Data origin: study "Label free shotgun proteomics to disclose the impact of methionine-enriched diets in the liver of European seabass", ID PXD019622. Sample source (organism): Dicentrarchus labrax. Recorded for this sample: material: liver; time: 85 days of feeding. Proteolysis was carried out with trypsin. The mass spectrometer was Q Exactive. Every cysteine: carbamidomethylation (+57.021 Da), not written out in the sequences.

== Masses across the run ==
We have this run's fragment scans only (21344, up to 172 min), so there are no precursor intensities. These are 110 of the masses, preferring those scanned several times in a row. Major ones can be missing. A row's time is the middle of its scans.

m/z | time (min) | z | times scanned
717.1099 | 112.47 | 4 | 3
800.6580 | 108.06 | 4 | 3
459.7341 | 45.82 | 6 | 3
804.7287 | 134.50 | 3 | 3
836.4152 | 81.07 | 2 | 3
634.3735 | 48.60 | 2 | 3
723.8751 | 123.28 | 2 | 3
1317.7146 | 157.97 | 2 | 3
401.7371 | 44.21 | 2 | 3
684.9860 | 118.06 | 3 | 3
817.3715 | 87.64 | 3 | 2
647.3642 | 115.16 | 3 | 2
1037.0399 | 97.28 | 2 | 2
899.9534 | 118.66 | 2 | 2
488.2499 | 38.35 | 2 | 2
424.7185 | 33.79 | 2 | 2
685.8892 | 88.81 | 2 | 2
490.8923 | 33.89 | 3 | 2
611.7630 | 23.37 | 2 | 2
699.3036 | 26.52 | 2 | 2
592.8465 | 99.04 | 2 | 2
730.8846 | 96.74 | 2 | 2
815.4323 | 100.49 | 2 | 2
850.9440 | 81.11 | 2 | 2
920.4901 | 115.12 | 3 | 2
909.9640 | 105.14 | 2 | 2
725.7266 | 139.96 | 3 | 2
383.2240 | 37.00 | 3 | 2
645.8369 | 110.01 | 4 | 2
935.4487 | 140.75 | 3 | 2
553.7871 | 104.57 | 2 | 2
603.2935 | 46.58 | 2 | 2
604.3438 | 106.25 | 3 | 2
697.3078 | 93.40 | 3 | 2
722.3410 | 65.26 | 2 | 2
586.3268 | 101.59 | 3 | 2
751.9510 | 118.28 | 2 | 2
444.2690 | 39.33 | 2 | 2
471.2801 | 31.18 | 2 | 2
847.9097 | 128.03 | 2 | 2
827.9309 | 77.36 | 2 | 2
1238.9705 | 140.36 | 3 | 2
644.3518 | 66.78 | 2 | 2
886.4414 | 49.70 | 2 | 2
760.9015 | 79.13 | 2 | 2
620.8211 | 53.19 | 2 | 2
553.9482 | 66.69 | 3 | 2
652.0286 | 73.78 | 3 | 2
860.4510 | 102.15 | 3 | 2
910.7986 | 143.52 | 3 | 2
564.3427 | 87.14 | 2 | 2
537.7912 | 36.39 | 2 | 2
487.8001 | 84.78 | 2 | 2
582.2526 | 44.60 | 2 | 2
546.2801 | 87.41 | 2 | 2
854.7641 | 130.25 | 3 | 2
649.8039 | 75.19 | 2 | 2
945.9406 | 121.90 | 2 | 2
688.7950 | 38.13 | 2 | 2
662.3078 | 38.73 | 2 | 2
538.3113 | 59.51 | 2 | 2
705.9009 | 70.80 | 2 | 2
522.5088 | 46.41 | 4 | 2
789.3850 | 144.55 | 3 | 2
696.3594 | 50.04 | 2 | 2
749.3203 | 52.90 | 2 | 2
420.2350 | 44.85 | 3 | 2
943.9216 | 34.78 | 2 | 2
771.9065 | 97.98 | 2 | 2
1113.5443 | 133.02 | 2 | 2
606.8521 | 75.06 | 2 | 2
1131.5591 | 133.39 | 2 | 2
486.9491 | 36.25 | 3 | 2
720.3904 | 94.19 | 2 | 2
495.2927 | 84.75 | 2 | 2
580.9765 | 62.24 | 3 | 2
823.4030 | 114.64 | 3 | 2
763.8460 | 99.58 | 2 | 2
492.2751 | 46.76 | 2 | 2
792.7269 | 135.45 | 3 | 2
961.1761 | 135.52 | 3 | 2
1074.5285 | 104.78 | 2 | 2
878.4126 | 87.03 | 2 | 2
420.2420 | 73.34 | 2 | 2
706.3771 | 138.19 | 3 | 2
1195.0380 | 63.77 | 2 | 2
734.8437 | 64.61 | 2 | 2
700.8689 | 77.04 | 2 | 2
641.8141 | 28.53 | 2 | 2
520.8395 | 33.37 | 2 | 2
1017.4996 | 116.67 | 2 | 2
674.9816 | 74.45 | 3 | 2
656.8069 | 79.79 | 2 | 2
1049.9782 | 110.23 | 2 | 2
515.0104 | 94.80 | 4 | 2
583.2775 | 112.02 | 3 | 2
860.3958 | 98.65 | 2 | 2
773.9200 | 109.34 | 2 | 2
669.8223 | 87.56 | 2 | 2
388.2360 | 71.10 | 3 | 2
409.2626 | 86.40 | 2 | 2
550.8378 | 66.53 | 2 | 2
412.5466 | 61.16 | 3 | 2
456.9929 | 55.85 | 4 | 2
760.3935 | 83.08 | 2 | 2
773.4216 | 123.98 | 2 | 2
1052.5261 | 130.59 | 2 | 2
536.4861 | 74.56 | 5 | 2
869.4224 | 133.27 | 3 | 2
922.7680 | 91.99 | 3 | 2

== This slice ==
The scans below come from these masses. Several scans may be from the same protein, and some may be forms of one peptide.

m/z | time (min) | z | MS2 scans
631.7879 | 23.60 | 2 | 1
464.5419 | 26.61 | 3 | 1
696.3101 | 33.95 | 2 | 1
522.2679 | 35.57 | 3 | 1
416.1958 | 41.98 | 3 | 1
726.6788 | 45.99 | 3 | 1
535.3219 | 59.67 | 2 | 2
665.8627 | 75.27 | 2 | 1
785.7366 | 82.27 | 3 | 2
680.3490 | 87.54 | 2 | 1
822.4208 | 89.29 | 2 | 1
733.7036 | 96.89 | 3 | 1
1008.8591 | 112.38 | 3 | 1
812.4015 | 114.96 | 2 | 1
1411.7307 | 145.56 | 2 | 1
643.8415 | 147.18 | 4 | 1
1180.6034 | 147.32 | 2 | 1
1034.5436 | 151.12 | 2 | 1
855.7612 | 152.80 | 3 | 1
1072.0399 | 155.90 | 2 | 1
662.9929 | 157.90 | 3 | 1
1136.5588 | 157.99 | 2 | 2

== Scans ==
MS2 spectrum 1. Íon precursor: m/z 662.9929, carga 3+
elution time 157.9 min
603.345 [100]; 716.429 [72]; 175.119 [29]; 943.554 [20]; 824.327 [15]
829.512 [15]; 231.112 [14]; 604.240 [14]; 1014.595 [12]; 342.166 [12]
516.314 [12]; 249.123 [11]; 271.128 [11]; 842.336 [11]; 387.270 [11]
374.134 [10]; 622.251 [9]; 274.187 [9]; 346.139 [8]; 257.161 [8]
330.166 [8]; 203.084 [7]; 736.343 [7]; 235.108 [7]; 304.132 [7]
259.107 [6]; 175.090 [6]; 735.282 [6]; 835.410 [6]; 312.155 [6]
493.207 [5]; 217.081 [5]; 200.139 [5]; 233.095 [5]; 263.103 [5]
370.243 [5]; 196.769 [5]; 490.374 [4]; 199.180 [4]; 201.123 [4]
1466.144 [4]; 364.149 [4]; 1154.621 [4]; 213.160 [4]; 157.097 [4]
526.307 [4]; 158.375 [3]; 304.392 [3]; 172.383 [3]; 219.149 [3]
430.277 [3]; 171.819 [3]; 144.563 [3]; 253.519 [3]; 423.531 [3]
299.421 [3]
Peak annotations:
y_1	175.12
y_2	274.19
y_3	387.27
y_4	516.31
y_5	603.35
y_6	716.43
y_7	829.51
y_8	943.55
y_9	1014.60
b_7	842.34
y_2-NH3	257.16
y_3-NH3	370.24
b_2-H2O	259.11
b_3-H2O	374.13
b_5-H2O	622.25
b_7-H2O	824.33
a_2	249.12
a_3	364.15
internal MA-CO	175.09
internal IS	201.12
internal MA	203.08
internal LV	213.16
internal SE	217.08
internal TM	233.10
internal FD-CO	235.11
internal FD	263.10
internal TMA	304.13
internal ISE-H2O	312.16
internal ISE	330.17
Peptide: EFDFTMAMANLISELVR (confidence 99%)
Source protein: Cullin-9 (LOC127361208, A0A8P4KH06)

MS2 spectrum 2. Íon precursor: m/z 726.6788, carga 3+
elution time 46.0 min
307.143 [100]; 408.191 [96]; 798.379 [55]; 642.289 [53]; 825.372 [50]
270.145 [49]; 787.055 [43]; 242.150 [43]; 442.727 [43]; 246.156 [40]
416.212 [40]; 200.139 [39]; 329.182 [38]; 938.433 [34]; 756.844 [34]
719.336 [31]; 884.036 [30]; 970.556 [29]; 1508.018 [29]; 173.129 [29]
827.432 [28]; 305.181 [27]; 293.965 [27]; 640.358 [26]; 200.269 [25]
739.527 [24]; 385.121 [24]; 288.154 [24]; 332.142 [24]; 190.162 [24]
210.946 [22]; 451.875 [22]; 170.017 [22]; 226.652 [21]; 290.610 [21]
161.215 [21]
Peak annotations:
y_2	307.14
y_3	408.19
y_5	642.29
y_7	798.38
y_13^2	756.84
y_14^2	825.37
b_3	288.15
b_4	416.21
b_13^2	719.34
b_3-H2O	270.15
internal LQ	242.15
internal SLQ	329.18
Peptide: SSLQLHVDRNDDGVAYTCK (confidence 99%)
Source protein: Ig-like domain-containing protein (cadm2a, A0A8C4H3B1)

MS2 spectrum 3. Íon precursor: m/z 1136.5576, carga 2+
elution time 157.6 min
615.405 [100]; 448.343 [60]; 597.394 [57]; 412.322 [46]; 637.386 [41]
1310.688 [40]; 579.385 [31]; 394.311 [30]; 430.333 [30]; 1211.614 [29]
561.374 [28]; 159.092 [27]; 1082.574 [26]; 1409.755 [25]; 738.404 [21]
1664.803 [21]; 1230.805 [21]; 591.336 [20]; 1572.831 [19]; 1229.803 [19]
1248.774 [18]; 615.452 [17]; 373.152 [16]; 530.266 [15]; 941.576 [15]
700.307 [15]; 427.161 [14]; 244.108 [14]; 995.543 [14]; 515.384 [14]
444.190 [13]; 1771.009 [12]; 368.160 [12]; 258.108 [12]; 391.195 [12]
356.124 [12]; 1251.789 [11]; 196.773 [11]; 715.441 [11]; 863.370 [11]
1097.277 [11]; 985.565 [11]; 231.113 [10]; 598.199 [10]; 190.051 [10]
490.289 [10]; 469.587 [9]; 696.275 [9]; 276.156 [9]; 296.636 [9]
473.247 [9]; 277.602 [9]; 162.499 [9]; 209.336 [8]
Peak annotations:
y_2	276.16
y_4	490.29
y_5	591.34
y_6	738.40
y_9	995.54
y_10	1082.57
y_11	1211.61
y_12	1310.69
y_13	1409.76
y_14	1572.83
b_2	244.11
b_3	373.15
b_4	444.19
b_7	700.31
b_8	863.37
internal GEA	258.11
internal QYV	391.20
Imm-W	159.09
Peptide: WGEAGAQYVVESTGVFTTIEK (confidence 99%)
Source protein: Glyceraldehyde-3-phosphate dehydrogenase (A0A8C4DCF7)

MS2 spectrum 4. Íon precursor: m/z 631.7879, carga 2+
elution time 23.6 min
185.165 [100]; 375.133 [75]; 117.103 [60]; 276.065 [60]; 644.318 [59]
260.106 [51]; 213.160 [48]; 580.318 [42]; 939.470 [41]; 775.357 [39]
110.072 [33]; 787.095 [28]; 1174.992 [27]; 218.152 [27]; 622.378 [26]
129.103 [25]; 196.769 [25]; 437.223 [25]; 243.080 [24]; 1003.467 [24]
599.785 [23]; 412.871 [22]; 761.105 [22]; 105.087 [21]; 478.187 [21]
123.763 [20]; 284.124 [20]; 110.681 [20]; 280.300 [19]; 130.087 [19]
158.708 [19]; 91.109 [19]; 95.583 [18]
Peak annotations:
y_2	218.15
y_6	644.32
y_7	775.36
y_9	1003.47
b_2	260.11
b_3	375.13
y_1-H2O	129.10
y_1-NH3	130.09
y_6-CH4SO	580.32
y_9-CH4SO	939.47
precursor-CH4SO^2	599.79
Imm-H	110.07
Peptide: VCDLMAHM(ox)AAK (confidence 80%) / VCDLMAHMASK (confidence 20%)
Source protein: Glyceraldehyde-3-phosphate dehydrogenase (A0A8C4DCF7), if the peptide is right

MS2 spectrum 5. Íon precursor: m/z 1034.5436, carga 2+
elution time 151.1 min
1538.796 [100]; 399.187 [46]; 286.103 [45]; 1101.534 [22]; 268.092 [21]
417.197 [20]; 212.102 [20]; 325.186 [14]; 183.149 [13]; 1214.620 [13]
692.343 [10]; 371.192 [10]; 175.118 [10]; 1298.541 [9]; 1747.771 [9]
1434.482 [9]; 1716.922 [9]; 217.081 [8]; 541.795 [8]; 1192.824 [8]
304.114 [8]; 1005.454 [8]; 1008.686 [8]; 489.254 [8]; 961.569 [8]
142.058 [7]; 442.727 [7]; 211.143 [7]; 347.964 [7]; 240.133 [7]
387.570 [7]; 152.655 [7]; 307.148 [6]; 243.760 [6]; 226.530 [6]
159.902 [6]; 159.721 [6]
Peak annotations:
y_1	175.12
y_8	1101.53
y_9	1214.62
y_12	1538.80
b_2	217.08
b_3	304.11
b_4	417.20
b_3-H2O	286.10
b_4-H2O	399.19
internal IP-CO	183.15
internal IP	211.14
internal PN	212.10
internal IPN	325.19
Peptide: DTSLIPNILWFEYTVTR (confidence 90%)
Source protein: Dolichyldiphosphatase (dolpp1, A0A8C4IF16)

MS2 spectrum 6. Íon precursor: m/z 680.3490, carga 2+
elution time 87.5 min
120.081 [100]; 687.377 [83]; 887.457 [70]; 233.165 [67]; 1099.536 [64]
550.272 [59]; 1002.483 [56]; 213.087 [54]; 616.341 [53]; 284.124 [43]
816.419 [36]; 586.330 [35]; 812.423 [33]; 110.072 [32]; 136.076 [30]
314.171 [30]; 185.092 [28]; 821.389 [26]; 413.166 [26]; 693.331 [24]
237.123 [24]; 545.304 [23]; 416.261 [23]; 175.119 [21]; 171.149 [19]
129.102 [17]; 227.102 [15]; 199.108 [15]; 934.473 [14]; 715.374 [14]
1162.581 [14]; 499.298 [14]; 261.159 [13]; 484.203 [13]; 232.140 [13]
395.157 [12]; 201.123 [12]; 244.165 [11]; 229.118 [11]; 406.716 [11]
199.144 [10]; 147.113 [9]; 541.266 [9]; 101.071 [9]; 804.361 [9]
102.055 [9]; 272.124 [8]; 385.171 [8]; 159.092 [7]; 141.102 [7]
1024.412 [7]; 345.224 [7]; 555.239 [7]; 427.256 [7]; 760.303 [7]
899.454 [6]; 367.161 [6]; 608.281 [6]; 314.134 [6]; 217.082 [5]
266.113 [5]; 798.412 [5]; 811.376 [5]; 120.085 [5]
Peak annotations:
y_1	175.12
y_2	232.14
y_3	345.22
y_4	416.26
y_5	545.30
y_6	616.34
y_7	687.38
y_8	816.42
y_9	887.46
y_10	1002.48
y_11	1099.54
y_11^2	550.27
b_2	261.16
y_8-H2O	798.41
y_11-H2O^2	541.27
a_2	233.17
internal PD-CO	185.09
internal PD	213.09
internal AEA	272.12
internal PDA	284.12
internal PDAE	413.17
internal PDAEA	484.20
internal PDAEAA	555.24
Imm-E	102.06
Imm-F	120.08
Peptide: FLPDAEAAEALGR (confidence 99%)
Source protein: Cullin-9 (LOC127361208, A0A8P4KH06)
Likely co-fragmented peptide: VVDLLQGQEGFR (2+, m/z 680.86): b_2 199.14, b_3 314.17, b_4 427.26, y_6 693.33, y_7 821.39, y_8 934.47, y_10 1162.58

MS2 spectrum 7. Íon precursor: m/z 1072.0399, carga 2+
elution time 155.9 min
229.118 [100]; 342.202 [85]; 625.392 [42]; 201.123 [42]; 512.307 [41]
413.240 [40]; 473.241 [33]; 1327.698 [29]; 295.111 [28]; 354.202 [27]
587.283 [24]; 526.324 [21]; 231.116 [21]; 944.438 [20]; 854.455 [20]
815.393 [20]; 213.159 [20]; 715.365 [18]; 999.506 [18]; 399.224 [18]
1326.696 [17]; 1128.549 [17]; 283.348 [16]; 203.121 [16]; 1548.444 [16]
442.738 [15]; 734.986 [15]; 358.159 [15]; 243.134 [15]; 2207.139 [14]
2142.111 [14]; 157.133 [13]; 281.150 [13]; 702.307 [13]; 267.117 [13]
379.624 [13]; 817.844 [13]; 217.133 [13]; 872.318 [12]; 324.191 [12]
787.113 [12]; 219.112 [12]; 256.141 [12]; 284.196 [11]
Peak annotations:
y_2	281.15
b_2	229.12
b_3	342.20
b_5	512.31
b_6	625.39
b_8	854.46
b_12	1326.70
b_3-H2O	324.19
a_2	201.12
internal IVA	284.20
internal DLE	358.16
internal EIVA	413.24
internal DPFI	473.24
internal PFIDLE	715.37
Peptide: VEIVAINDPFIDLEYMVY (confidence 90%)
Source protein: Glyceraldehyde-3-phosphate dehydrogenase (A0A8C4DCF7)

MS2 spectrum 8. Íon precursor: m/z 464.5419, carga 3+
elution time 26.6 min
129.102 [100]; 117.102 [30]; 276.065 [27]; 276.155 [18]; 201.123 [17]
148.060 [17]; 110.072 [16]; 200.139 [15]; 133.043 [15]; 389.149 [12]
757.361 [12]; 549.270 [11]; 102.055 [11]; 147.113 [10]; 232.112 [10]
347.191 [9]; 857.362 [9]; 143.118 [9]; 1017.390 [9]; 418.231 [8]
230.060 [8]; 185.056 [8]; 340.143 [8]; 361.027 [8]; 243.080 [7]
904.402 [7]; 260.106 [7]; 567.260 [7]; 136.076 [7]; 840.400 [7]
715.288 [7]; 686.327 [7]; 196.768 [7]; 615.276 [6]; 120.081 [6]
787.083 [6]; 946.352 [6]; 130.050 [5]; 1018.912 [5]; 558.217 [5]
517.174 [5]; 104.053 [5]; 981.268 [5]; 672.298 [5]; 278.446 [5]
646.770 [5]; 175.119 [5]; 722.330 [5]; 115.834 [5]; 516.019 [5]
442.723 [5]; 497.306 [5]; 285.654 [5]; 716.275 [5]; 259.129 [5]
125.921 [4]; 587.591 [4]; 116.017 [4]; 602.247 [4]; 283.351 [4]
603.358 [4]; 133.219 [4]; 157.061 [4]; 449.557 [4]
Peak annotations:
y_1	148.06
y_2	276.16
y_3	347.19
y_4	418.23
y_5	549.27
y_6	686.33
y_7	757.36
y_8	904.40
y_11^2	646.77
b_2	260.11
y_1-H2O	130.05
y_2-NH3	259.13
y_8-CH4SO	840.40
a_2	232.11
internal AHM	340.14
internal CDL	389.15
Imm-E	102.06
Imm-M	104.05
Imm-H	110.07
Imm-C(cam)	133.04
Peptide: VCDLM(ox)AHMAAKE (confidence 99%)
Source protein: Glyceraldehyde-3-phosphate dehydrogenase (A0A8C4DCF7)

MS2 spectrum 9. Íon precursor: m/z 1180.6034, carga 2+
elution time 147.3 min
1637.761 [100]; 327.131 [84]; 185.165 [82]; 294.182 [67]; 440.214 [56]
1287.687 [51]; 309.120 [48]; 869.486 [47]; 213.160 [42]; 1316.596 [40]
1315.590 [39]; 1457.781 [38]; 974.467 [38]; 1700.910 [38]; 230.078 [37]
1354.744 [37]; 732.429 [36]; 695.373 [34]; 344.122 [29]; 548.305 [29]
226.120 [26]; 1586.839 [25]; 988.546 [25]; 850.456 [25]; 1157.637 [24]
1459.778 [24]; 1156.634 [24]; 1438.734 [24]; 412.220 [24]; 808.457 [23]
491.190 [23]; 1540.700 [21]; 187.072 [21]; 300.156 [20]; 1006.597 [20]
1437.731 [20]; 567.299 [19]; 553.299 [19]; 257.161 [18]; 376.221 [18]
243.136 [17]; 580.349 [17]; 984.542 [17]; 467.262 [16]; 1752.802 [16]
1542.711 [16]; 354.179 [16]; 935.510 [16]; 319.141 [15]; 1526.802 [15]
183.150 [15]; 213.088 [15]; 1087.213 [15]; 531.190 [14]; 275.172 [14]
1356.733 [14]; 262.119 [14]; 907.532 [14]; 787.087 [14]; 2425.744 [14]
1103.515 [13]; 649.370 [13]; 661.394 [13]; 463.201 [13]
Peak annotations:
y_2	275.17
y_3	376.22
y_5	548.31
y_6	661.39
y_7	732.43
y_8	869.49
y_11	1156.63
y_12	1287.69
y_14	1457.78
y_15	1586.84
y_16^2	850.46
y_18^2	935.51
b_2	230.08
b_3	344.12
b_4	491.19
y_2-H2O	257.16
b_5-NH3	531.19
internal IEG	300.16
internal NFG	319.14
y_11 13C	1157.64
Peptide: NDNFGIIEGLMSTVHAITATQK (confidence 99%)
Source protein: Glyceraldehyde-3-phosphate dehydrogenase (A0A8C4DCF7)

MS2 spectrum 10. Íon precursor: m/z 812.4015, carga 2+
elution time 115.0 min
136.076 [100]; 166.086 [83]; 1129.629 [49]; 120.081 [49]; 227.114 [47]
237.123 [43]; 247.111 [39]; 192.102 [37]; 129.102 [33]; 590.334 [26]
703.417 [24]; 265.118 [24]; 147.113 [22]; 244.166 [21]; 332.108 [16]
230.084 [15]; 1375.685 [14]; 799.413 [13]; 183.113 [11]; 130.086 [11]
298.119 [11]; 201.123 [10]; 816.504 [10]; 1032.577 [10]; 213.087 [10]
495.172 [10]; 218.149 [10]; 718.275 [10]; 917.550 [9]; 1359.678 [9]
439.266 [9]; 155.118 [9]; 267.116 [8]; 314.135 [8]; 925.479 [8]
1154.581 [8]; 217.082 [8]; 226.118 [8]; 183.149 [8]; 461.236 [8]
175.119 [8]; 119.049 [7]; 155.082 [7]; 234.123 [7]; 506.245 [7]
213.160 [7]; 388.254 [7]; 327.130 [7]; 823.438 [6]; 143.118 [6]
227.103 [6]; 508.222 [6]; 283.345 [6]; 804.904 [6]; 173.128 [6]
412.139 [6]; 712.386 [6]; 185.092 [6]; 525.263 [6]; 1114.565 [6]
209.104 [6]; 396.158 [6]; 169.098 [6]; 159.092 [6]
Peak annotations:
y_1	147.11
y_4	388.25
y_6	590.33
y_7	703.42
y_8	816.50
y_9	917.55
y_10	1032.58
y_11	1129.63
y_13	1359.68
b_2	265.12
b_4	495.17
y_1-H2O	129.10
y_1-NH3	130.09
b_2-H2O	247.11
a_2	237.12
internal PDT	314.14
internal TDD	332.11
Imm-Y	136.08
Peptide: YTDDPDTLIMAAGLK (confidence 99%)
Source protein: Cullin-9 (LOC127361208, A0A8P4KH06)

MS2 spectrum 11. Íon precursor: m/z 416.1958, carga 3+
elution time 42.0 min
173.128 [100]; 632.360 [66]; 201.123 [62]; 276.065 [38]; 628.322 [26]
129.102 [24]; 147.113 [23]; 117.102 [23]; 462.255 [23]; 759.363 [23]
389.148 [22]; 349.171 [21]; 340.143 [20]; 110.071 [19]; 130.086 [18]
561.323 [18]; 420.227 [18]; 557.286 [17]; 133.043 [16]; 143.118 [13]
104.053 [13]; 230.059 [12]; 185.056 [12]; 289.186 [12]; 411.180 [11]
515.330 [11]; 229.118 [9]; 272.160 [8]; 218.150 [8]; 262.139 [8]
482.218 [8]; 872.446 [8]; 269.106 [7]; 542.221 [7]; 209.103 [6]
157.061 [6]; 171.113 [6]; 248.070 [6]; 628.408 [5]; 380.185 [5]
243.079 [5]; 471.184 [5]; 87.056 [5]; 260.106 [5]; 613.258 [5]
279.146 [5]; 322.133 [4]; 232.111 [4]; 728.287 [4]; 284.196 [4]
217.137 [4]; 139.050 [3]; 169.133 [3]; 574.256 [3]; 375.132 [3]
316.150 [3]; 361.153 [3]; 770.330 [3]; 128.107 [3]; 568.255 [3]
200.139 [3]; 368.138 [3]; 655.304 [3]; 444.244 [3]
Compared with scan 8, the neutral mass is about 145.04 Da lighter. The peaks in common include scan 8's b_2. Shifted by that mass, divided by the ion's charge: scan 8's y_8 to 759.36 (y_7 here), y_11^2 to 574.26 (y_10^2 here).
Peak annotations:
y_1	147.11
y_2	218.15
y_3	289.19
y_4	420.23
y_5	557.29
y_5^2	279.15
y_6	628.32
y_7	759.36
y_7^2	380.19
y_8	872.45
y_10^2	574.26
b_2	260.11
b_3	375.13
y_1-H2O	129.10
y_1-NH3	130.09
y_2-H2O	200.14
y_2-NH3	201.12
y_3-NH3	272.16
a_2	232.11
internal MAH	340.14
internal CDL	389.15
internal AHMA	411.18
internal MAHM	471.18
Imm-M	104.05
Imm-H	110.07
Imm-C(cam)	133.04
Peptide: VCDLMAHMAAK (confidence 99%)
Source protein: Glyceraldehyde-3-phosphate dehydrogenase (A0A8C4DCF7)
Likely co-fragmented peptide: SLAVLSDK (2+, m/z 416.74): y_2 262.14, y_3 349.17, y_4 462.26, y_5 561.32, y_6 632.36

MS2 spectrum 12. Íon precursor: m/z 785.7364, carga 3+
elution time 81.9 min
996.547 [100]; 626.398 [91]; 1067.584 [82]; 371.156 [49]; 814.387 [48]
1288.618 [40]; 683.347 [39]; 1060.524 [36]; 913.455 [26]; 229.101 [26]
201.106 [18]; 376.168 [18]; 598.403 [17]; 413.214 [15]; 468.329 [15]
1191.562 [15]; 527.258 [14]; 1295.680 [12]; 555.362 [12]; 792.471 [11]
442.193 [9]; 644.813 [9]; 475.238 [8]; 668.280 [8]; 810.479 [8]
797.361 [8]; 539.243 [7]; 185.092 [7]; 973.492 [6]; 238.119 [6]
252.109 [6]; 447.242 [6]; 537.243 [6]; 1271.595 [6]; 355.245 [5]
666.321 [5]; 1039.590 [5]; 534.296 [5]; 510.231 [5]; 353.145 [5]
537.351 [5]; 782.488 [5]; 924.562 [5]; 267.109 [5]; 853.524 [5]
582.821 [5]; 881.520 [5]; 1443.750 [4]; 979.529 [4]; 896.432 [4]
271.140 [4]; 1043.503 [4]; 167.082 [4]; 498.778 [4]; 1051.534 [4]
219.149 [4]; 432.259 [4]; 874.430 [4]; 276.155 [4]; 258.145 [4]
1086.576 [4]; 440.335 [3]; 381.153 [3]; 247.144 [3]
Peak annotations:
y_2	276.16
y_3	413.21
y_4	527.26
y_6	683.35
y_7	814.39
y_8	913.46
y_9	1060.52
y_10	1191.56
y_11	1288.62
y_11^2	644.81
b_3	355.25
b_4	468.33
b_5	555.36
b_6	626.40
b_8	810.48
b_9	881.52
b_10	996.55
b_10^2	498.78
b_11	1067.58
b_11^2	534.30
b_12^2	582.82
b_13	1295.68
y_2-H2O	258.15
y_4-NH3	510.23
y_6-NH3	666.32
y_7-NH3	797.36
y_8-NH3	896.43
y_9-NH3	1043.50
y_11-NH3	1271.60
b_5-H2O	537.35
b_8-H2O	792.47
b_9-H2O^2	432.26
b_10-NH3	979.53
a_4	440.34
a_6	598.40
a_8	782.49
a_9	853.52
a_11	1039.59
internal PS-H2O	167.08
internal PS	185.09
internal PM-CO	201.11
internal FV-CO	219.15
internal PM	229.10
internal FV	247.14
internal NH	252.11
internal HE	267.11
internal GVN	271.14
internal PSAD	371.16
internal PMF	376.17
internal NHE	381.15
internal PSADA	442.19
internal PMFV	475.24
internal PSADAP	539.24
Peptide: RVVISAPSADAPMFVMGVNHEK (confidence 99%)
Source protein: Glyceraldehyde-3-phosphate dehydrogenase (A0A8C4DCF7)

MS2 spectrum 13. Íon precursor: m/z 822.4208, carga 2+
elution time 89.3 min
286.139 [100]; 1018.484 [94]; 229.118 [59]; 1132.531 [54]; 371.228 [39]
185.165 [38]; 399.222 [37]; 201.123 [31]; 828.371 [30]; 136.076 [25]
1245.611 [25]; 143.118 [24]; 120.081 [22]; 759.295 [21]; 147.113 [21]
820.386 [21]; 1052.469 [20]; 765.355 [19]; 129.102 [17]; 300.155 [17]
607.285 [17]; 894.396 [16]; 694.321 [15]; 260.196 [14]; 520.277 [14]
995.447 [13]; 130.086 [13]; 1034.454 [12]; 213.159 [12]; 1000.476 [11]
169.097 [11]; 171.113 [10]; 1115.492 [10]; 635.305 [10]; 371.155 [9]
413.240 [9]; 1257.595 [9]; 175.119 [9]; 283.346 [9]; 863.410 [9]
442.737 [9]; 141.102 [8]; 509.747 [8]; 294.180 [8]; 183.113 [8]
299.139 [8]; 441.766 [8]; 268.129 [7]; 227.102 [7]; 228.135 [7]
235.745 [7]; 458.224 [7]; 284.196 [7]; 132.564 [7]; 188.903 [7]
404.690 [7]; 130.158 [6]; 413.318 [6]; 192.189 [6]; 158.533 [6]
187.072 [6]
Peak annotations:
y_1	147.11
y_2	260.20
y_5	635.31
y_7	820.39
y_9	1018.48
y_9^2	509.75
y_10	1132.53
y_11	1245.61
b_2	229.12
b_3	286.14
b_4	399.22
y_1-H2O	129.10
y_1-NH3	130.09
y_9-H2O	1000.48
y_10-NH3	1115.49
b_3-H2O	268.13
a_2	201.12
a_4	371.23
internal GI-CO	143.12
internal GI	171.11
internal EG	187.07
internal IN	228.14
internal GII	284.20
internal EGI	300.16
internal EGII	413.24
Peptide: VEGIINPTNAEMDLK (confidence 99%)
Source protein: Core histone macro-H2A (LOC127376831, A0A8C4EBR7)
Likely co-fragmented peptide: VIPASDLSEQISTAGTEASGTGNMK (3+, m/z 822.07): b_2 213.16, y_6 607.29, y_7 694.32, y_8 765.36, y_9 894.40, y_10 995.45, y_11 1052.47

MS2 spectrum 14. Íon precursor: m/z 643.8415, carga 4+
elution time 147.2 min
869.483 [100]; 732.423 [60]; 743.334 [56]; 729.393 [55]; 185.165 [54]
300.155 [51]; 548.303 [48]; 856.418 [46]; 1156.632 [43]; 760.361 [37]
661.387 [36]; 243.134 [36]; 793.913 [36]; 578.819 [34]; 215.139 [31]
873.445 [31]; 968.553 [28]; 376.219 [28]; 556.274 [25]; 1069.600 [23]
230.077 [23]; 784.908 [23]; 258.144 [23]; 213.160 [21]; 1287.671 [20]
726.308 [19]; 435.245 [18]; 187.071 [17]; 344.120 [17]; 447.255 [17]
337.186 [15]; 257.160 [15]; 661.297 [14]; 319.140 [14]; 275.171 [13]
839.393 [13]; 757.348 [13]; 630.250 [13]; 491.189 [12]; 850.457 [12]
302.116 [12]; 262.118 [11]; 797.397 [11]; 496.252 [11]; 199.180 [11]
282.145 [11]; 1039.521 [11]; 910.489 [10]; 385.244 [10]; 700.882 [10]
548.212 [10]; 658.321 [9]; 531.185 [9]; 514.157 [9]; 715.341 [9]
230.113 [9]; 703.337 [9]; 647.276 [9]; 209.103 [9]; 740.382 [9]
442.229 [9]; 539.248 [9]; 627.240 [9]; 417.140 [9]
Relative to scan 9, this peptide measures about 212.14 Da heavier. Recurring here: that scan's y_3, y_5, y_6, y_7, y_8, y_11, y_12 and y_16^2. Shifted by that mass: scan 9's b_2 to 442.23 (b_4 here), b_3 to 556.27 (b_5 here), b_4 to 703.34 (b_6 here).
Peak annotations:
y_2	275.17
y_3	376.22
y_4	447.26
y_5	548.30
y_6	661.39
y_7	732.42
y_8	869.48
y_8^2	435.25
y_9	968.55
y_10	1069.60
y_11	1156.63
y_11^2	578.82
y_12	1287.67
y_13^2	700.88
y_14^2	729.39
y_15^2	793.91
y_16^2	850.46
b_2	213.16
b_4	442.23
b_5	556.27
b_6	703.34
b_7	760.36
b_8	873.45
y_2-H2O	257.16
y_2-NH3	258.14
y_15-H2O^2	784.91
b_5-NH3	539.25
b_7-NH3	743.33
b_8-NH3	856.42
a_2	185.17
internal EG	187.07
internal HA	209.10
internal IT	215.14
internal ND	230.08
internal TQ	230.11
internal IE	243.13
internal NF	262.12
internal IEG-H2O	282.15
internal IEG	300.16
internal NFG	319.14
internal NDN	344.12
internal NDNF	491.19
Peptide: VINDNFGIIEGLMSTVHAITATQK (confidence 99%)
Source protein: Glyceraldehyde-3-phosphate dehydrogenase (A0A8C4DCF7)

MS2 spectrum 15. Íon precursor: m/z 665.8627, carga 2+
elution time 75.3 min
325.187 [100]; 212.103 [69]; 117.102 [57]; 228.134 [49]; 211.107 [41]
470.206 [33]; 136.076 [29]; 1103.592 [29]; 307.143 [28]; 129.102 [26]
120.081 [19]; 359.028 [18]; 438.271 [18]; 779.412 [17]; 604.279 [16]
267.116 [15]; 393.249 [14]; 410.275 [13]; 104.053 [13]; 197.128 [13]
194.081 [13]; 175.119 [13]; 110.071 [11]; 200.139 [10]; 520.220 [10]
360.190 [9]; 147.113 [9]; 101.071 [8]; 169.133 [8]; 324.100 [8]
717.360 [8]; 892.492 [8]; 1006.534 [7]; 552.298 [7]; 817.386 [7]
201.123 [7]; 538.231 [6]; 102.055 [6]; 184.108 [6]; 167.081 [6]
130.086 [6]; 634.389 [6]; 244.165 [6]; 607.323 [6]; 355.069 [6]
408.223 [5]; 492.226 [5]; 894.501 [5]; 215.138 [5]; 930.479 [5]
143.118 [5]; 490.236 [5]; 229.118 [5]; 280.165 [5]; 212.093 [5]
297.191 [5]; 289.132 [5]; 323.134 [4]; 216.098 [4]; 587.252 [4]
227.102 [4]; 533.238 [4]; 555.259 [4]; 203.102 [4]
Peak annotations:
y_1	147.11
y_2	307.14
y_3	470.21
y_6	779.41
y_7	892.49
y_8	1006.53
y_9	1103.59
y_9^2	552.30
b_2	228.13
b_3	325.19
y_1-H2O	129.10
y_1-NH3	130.09
y_2-H2O	289.13
b_2-NH3	211.11
a_2	200.14
a_3	297.19
internal PV-CO	169.13
internal PN-CO	184.11
internal PV	197.13
internal PN	212.10
internal YC	324.10
internal PVY	360.19
internal PNLI	438.27
internal PVYC	520.22
internal PNLIPV	634.39
Imm-Q	101.07
Imm-Y	136.08
Peptide: VQPNLIPVYCK (confidence 99%)
Source protein: Sodium/potassium-transporting ATPase subunit beta (A0A8P4KIY0)

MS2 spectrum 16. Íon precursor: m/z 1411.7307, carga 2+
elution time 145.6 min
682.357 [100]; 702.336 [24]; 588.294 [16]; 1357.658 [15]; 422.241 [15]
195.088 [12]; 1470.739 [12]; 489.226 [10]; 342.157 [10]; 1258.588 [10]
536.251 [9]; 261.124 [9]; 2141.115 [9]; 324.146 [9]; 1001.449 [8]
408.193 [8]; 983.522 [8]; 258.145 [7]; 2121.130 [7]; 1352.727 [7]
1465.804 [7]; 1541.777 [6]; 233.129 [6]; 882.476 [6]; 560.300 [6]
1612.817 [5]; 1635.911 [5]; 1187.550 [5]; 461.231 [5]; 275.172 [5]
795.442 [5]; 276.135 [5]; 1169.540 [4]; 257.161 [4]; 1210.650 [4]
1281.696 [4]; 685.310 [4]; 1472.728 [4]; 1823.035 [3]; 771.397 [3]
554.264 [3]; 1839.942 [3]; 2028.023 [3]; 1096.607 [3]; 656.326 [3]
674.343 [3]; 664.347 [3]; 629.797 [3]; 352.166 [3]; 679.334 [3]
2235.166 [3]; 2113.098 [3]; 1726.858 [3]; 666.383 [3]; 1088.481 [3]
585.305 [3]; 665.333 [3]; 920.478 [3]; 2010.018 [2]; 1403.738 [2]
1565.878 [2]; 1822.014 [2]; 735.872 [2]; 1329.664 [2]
Peak annotations: nothing assigned
Peptide: unassigned

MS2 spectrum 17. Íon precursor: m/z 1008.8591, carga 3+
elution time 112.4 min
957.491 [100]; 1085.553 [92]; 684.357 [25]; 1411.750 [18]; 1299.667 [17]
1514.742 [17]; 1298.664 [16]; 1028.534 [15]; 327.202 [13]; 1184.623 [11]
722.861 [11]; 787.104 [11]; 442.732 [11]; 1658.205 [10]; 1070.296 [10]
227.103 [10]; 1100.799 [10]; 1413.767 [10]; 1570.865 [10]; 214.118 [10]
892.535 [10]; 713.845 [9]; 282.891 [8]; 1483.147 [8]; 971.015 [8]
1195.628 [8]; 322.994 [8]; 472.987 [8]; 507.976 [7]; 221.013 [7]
Peak annotations:
y_10	957.49
y_11	1028.53
y_12	1085.55
y_13	1184.62
y_14	1298.66
y_15	1411.75
b_6	684.36
b_14	1514.74
b_13-NH3^2	713.85
a_3	327.20
internal NV	214.12
internal PE	227.10
y_14 13C	1299.67
Peptide: KPESELPTSNFNVAVLNVGAPAAGMNAAVR (confidence 90%)
Source protein: ATP-dependent 6-phosphofructokinase (A0A8C4GVZ2)

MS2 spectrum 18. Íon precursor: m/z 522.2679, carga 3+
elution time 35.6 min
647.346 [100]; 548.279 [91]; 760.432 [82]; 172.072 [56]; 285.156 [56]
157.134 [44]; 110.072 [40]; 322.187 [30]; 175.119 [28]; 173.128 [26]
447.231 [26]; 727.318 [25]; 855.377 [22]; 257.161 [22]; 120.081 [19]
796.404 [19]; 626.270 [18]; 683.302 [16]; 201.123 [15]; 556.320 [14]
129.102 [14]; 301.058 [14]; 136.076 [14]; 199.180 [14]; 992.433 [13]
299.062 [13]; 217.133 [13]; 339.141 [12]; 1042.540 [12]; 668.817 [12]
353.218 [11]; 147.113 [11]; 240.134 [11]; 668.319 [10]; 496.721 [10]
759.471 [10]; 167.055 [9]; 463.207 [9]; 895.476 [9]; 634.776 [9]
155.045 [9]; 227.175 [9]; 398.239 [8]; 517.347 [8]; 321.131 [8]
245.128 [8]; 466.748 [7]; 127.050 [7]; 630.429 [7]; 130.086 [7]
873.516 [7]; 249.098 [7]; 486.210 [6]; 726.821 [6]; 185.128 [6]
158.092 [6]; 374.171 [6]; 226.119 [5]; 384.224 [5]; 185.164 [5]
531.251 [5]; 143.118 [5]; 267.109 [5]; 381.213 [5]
Peak annotations:
y_1	147.11
y_8	796.40
y_9	895.48
y_10	1042.54
b_2	185.13
y_1-H2O	129.10
y_1-NH3	130.09
a_2	157.13
Imm-H	110.07
Imm-F	120.08
Peptide: AISNHFVSSTSSSLK (confidence 90%)
Source protein: Core histone macro-H2A (LOC127376831, A0A8C4EBR7)
Likely co-fragmented peptide: GNILVTGTNR (2+, m/z 522.79): b_2 172.07, y_1 175.12, b_3 285.16, b_4 398.24, y_4 447.23, y_5 548.28, y_6 647.35, y_7 760.43, y_8 873.52

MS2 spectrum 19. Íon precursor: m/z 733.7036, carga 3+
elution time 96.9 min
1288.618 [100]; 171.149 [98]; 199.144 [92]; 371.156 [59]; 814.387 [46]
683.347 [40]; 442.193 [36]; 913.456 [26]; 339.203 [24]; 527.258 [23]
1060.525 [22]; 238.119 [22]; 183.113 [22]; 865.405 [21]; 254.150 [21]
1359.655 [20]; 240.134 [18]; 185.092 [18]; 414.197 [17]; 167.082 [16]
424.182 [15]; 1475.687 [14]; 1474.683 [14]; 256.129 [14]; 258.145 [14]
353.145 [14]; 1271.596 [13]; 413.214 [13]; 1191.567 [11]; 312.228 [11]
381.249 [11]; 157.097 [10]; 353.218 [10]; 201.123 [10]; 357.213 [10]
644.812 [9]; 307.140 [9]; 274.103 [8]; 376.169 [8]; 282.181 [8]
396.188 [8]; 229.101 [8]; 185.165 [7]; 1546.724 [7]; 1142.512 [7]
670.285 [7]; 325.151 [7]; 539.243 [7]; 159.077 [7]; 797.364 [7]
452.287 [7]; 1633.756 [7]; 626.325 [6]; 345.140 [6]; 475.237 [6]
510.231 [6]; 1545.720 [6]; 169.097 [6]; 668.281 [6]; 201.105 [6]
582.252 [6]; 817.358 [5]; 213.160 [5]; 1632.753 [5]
Relative to scan 12, the neutral mass is about 156.10 Da lighter. Shared peaks include that scan's y_4, y_6, y_7, y_8, y_9, y_10, y_11 and y_11^2. Moved by the same mass: scan 12's b_3 to 199.14 (b_2 here), b_4 to 312.23 (b_3 here).
Peak annotations:
y_3	413.21
y_4	527.26
y_5	626.33
y_6	683.35
y_7	814.39
y_8	913.46
y_9	1060.53
y_10	1191.57
y_11	1288.62
y_11^2	644.81
y_12	1359.66
y_13	1474.68
y_14	1545.72
y_15	1632.75
y_16^2	865.41
b_2	199.14
b_3	312.23
y_2-H2O	258.15
y_3-NH3	396.19
y_4-NH3	510.23
y_7-NH3	797.36
y_11-NH3	1271.60
b_4-H2O	381.25
b_5-H2O	452.29
a_2	171.15
internal GV	157.10
internal SA	159.08
internal PS-H2O	167.08
internal AP	169.10
internal IS-H2O	183.11
internal PS	185.09
internal VI-CO	185.17
internal PM-CO	201.11
internal IS	201.12
internal VI	213.16
internal PM	229.10
internal SAP-H2O	238.12
internal SAP	256.13
internal SAD	274.10
internal SADA	345.14
internal PSAD	371.16
internal PMF	376.17
internal PSADA	442.19
internal PMFV	475.24
internal PSADAP	539.24
y_13 13C	1475.69
y_14 13C	1546.72
y_15 13C	1633.76
Peptide: VVISAPSADAPMFVMGVNHEK (confidence 99%)
Source protein: Glyceraldehyde-3-phosphate dehydrogenase (A0A8C4DCF7)

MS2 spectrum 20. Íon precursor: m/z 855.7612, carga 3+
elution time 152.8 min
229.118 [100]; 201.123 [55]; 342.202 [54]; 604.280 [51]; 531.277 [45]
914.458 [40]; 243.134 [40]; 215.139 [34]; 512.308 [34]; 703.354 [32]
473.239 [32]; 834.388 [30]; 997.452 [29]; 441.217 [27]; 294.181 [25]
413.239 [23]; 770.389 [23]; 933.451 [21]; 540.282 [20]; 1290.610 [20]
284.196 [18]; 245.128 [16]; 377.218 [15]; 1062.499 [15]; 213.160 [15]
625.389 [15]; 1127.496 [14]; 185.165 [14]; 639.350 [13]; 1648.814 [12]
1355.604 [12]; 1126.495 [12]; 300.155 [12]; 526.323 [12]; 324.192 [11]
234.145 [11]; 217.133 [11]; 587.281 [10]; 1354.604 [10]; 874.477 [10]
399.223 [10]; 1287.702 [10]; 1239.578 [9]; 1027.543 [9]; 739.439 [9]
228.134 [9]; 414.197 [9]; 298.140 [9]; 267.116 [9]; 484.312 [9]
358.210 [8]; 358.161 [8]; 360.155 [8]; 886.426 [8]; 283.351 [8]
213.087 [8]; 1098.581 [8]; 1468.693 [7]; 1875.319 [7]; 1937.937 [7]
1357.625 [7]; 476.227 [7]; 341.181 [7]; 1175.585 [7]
Against scan 7, the neutral mass is about 422.20 Da heavier. Recurring here: that scan's b_2, b_3, b_5 and b_6. Shifted by that mass: that scan's y_2 to 703.35 (y_5 here).
Peak annotations:
y_2	294.18
y_3	441.22
y_4	604.28
y_5	703.35
y_6	834.39
y_7	997.45
y_8	1126.50
y_9	1239.58
y_10	1354.60
b_2	229.12
b_3	342.20
b_5	512.31
b_6	625.39
b_7	739.44
b_10	1098.58
y_3-CH4SO	377.22
y_4-CH4SO	540.28
y_5-CH4SO	639.35
y_6-CH4SO	770.39
y_7-CH4SO	933.45
y_8-CH4SO	1062.50
y_9-CH4SO	1175.59
y_10-CH4SO	1290.61
b_3-H2O	324.19
a_2	201.12
a_5	484.31
internal IV-CO	185.17
internal DP	213.09
internal IV	213.16
internal EI-CO	215.14
internal PF-CO	217.13
internal IN	228.13
internal EI	243.13
internal PF	245.13
internal IVA	284.20
internal DLE	358.16
internal PFI	358.21
internal DPF	360.16
internal EIVA	413.24
internal AIND	414.20
internal DPFI	473.24
y_8 13C	1127.50
y_10 13C	1355.60
Peptide: VEIVAINDPFIDLEYMVYM(ox)FK (confidence 98%)
Source protein: Glyceraldehyde-3-phosphate dehydrogenase (A0A8C4DCF7)

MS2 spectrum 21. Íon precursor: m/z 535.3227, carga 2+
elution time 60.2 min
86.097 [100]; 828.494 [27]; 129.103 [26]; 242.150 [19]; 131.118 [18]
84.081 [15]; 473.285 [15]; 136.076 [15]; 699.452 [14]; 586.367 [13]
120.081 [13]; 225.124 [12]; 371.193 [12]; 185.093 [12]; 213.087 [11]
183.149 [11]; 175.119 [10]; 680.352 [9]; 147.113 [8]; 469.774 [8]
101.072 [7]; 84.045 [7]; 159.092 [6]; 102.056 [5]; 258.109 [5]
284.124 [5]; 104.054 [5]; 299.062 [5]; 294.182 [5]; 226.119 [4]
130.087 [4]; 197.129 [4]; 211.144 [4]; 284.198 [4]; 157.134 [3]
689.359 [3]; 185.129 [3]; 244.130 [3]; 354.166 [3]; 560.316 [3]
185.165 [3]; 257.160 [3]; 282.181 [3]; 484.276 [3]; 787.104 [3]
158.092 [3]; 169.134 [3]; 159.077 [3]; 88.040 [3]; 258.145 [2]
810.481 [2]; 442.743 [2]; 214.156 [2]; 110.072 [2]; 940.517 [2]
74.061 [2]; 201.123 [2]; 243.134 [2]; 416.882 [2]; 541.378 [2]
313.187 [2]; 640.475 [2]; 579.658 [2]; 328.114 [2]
Peak annotations:
y_1	175.12
y_4	473.29
y_5	586.37
y_6	699.45
y_7	828.49
b_2	242.15
b_3	371.19
b_4	484.28
y_1-NH3	158.09
y_2-NH3	257.16
y_7-H2O	810.48
y_8-H2O^2	469.77
b_2-NH3	225.12
b_3-NH3	354.17
a_2	214.16
internal LA-CO	157.13
internal LA	185.13
internal EI	243.13
internal QE	258.11
internal LAQ	313.19
Imm-E-H2O	84.05
Imm-L/I	86.10
Imm-Q	101.07
Imm-E	102.06
Peptide: IQEILAQVR (confidence 99%)
Source protein: Insulin-like growth factor 2 mRNA binding protein 3 (igf2bp3, A0A8C4EHL6)

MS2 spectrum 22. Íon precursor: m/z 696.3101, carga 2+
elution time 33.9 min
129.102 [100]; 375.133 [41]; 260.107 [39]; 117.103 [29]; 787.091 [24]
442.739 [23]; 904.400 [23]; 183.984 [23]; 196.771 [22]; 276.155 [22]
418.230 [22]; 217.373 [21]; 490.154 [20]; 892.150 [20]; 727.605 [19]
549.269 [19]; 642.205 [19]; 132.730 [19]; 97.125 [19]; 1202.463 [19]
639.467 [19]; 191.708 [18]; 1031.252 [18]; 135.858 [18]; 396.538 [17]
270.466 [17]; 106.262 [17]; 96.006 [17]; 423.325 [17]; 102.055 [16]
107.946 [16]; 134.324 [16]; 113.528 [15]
The same neutral mass as scan 8, at another charge, but 7 min later. Recurring here: that scan's b_2, y_2, y_4, y_5 and y_8.
Peak annotations:
y_2	276.16
y_4	418.23
y_5	549.27
y_8	904.40
b_2	260.11
b_3	375.13
Imm-E	102.06
Peptide: VCDLM(ox)AHMAAKE (confidence 90%) / VCDLMAHM(ox)AAKE (confidence 5%)
Source protein: Glyceraldehyde-3-phosphate dehydrogenase (A0A8C4DCF7)

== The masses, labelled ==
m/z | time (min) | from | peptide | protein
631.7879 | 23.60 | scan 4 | VCDLMAHM(ox)AAK (uncertain) | Glyceraldehyde-3-phosphate dehydrogenase (A0A8C4DCF7), if the peptide is right
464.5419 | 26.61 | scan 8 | VCDLM(ox)AHMAAKE | Glyceraldehyde-3-phosphate dehydrogenase (A0A8C4DCF7)
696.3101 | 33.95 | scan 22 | VCDLM(ox)AHMAAKE (site uncertain) | Glyceraldehyde-3-phosphate dehydrogenase (A0A8C4DCF7)
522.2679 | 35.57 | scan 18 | AISNHFVSSTSSSLK | Core histone macro-H2A (A0A8C4EBR7)
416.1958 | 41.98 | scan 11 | VCDLMAHMAAK | Glyceraldehyde-3-phosphate dehydrogenase (A0A8C4DCF7)
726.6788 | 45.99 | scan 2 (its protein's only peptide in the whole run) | SSLQLHVDRNDDGVAYTCK | cadm2a (rests on one peptide)
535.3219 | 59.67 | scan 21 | IQEILAQVR | igf2bp3
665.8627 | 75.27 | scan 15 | VQPNLIPVYCK | Sodium/potassium-transporting ATPase subunit beta (A0A8P4KIY0)
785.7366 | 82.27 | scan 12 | RVVISAPSADAPMFVMGVNHEK | Glyceraldehyde-3-phosphate dehydrogenase (A0A8C4DCF7)
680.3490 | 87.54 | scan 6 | FLPDAEAAEALGR | Cullin-9 (A0A8P4KH06)
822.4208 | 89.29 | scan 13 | VEGIINPTNAEMDLK | Core histone macro-H2A (A0A8C4EBR7)
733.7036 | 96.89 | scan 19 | VVISAPSADAPMFVMGVNHEK | Glyceraldehyde-3-phosphate dehydrogenase (A0A8C4DCF7)
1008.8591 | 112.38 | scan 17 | KPESELPTSNFNVAVLNVGAPAAGMNAAVR | ATP-dependent 6-phosphofructokinase (A0A8C4GVZ2)
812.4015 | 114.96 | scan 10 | YTDDPDTLIMAAGLK | Cullin-9 (A0A8P4KH06)
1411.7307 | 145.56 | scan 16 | unlabelled | -
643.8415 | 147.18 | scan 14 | VINDNFGIIEGLMSTVHAITATQK | Glyceraldehyde-3-phosphate dehydrogenase (A0A8C4DCF7)
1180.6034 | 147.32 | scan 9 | NDNFGIIEGLMSTVHAITATQK | Glyceraldehyde-3-phosphate dehydrogenase (A0A8C4DCF7)
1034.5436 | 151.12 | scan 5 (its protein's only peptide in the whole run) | DTSLIPNILWFEYTVTR | dolpp1 (rests on one peptide)
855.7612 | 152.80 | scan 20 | VEIVAINDPFIDLEYMVYM(ox)FK | Glyceraldehyde-3-phosphate dehydrogenase (A0A8C4DCF7)
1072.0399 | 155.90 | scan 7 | VEIVAINDPFIDLEYMVY | Glyceraldehyde-3-phosphate dehydrogenase (A0A8C4DCF7)
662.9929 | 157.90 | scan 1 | EFDFTMAMANLISELVR | Cullin-9 (A0A8P4KH06)
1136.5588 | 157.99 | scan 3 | WGEAGAQYVVESTGVFTTIEK | Glyceraldehyde-3-phosphate dehydrogenase (A0A8C4DCF7)

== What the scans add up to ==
- Scans 1, 6 and 10: 3 peptides of Cullin-9 (LOC127361208, A0A8P4KH06). These scans cover residues 391-407, 1470-1482 and 2162-2176 of its 2653 residues.
- Scans 3, 7, 8, 9, 11, 12, 14, 19, 20 and 22: 9 peptides of Glyceraldehyde-3-phosphate dehydrogenase (A0A8C4DCF7). These scans cover residues 57-77, 116-136, 147-168, 192-215 and 353-364 of its 364 residues. Scan 4 may belong here too.
- Scans 13 and 18: 2 peptides of Core histone macro-H2A (LOC127376831, A0A8C4EBR7). These scans cover residues 208-222 and 329-343 of its 368 residues.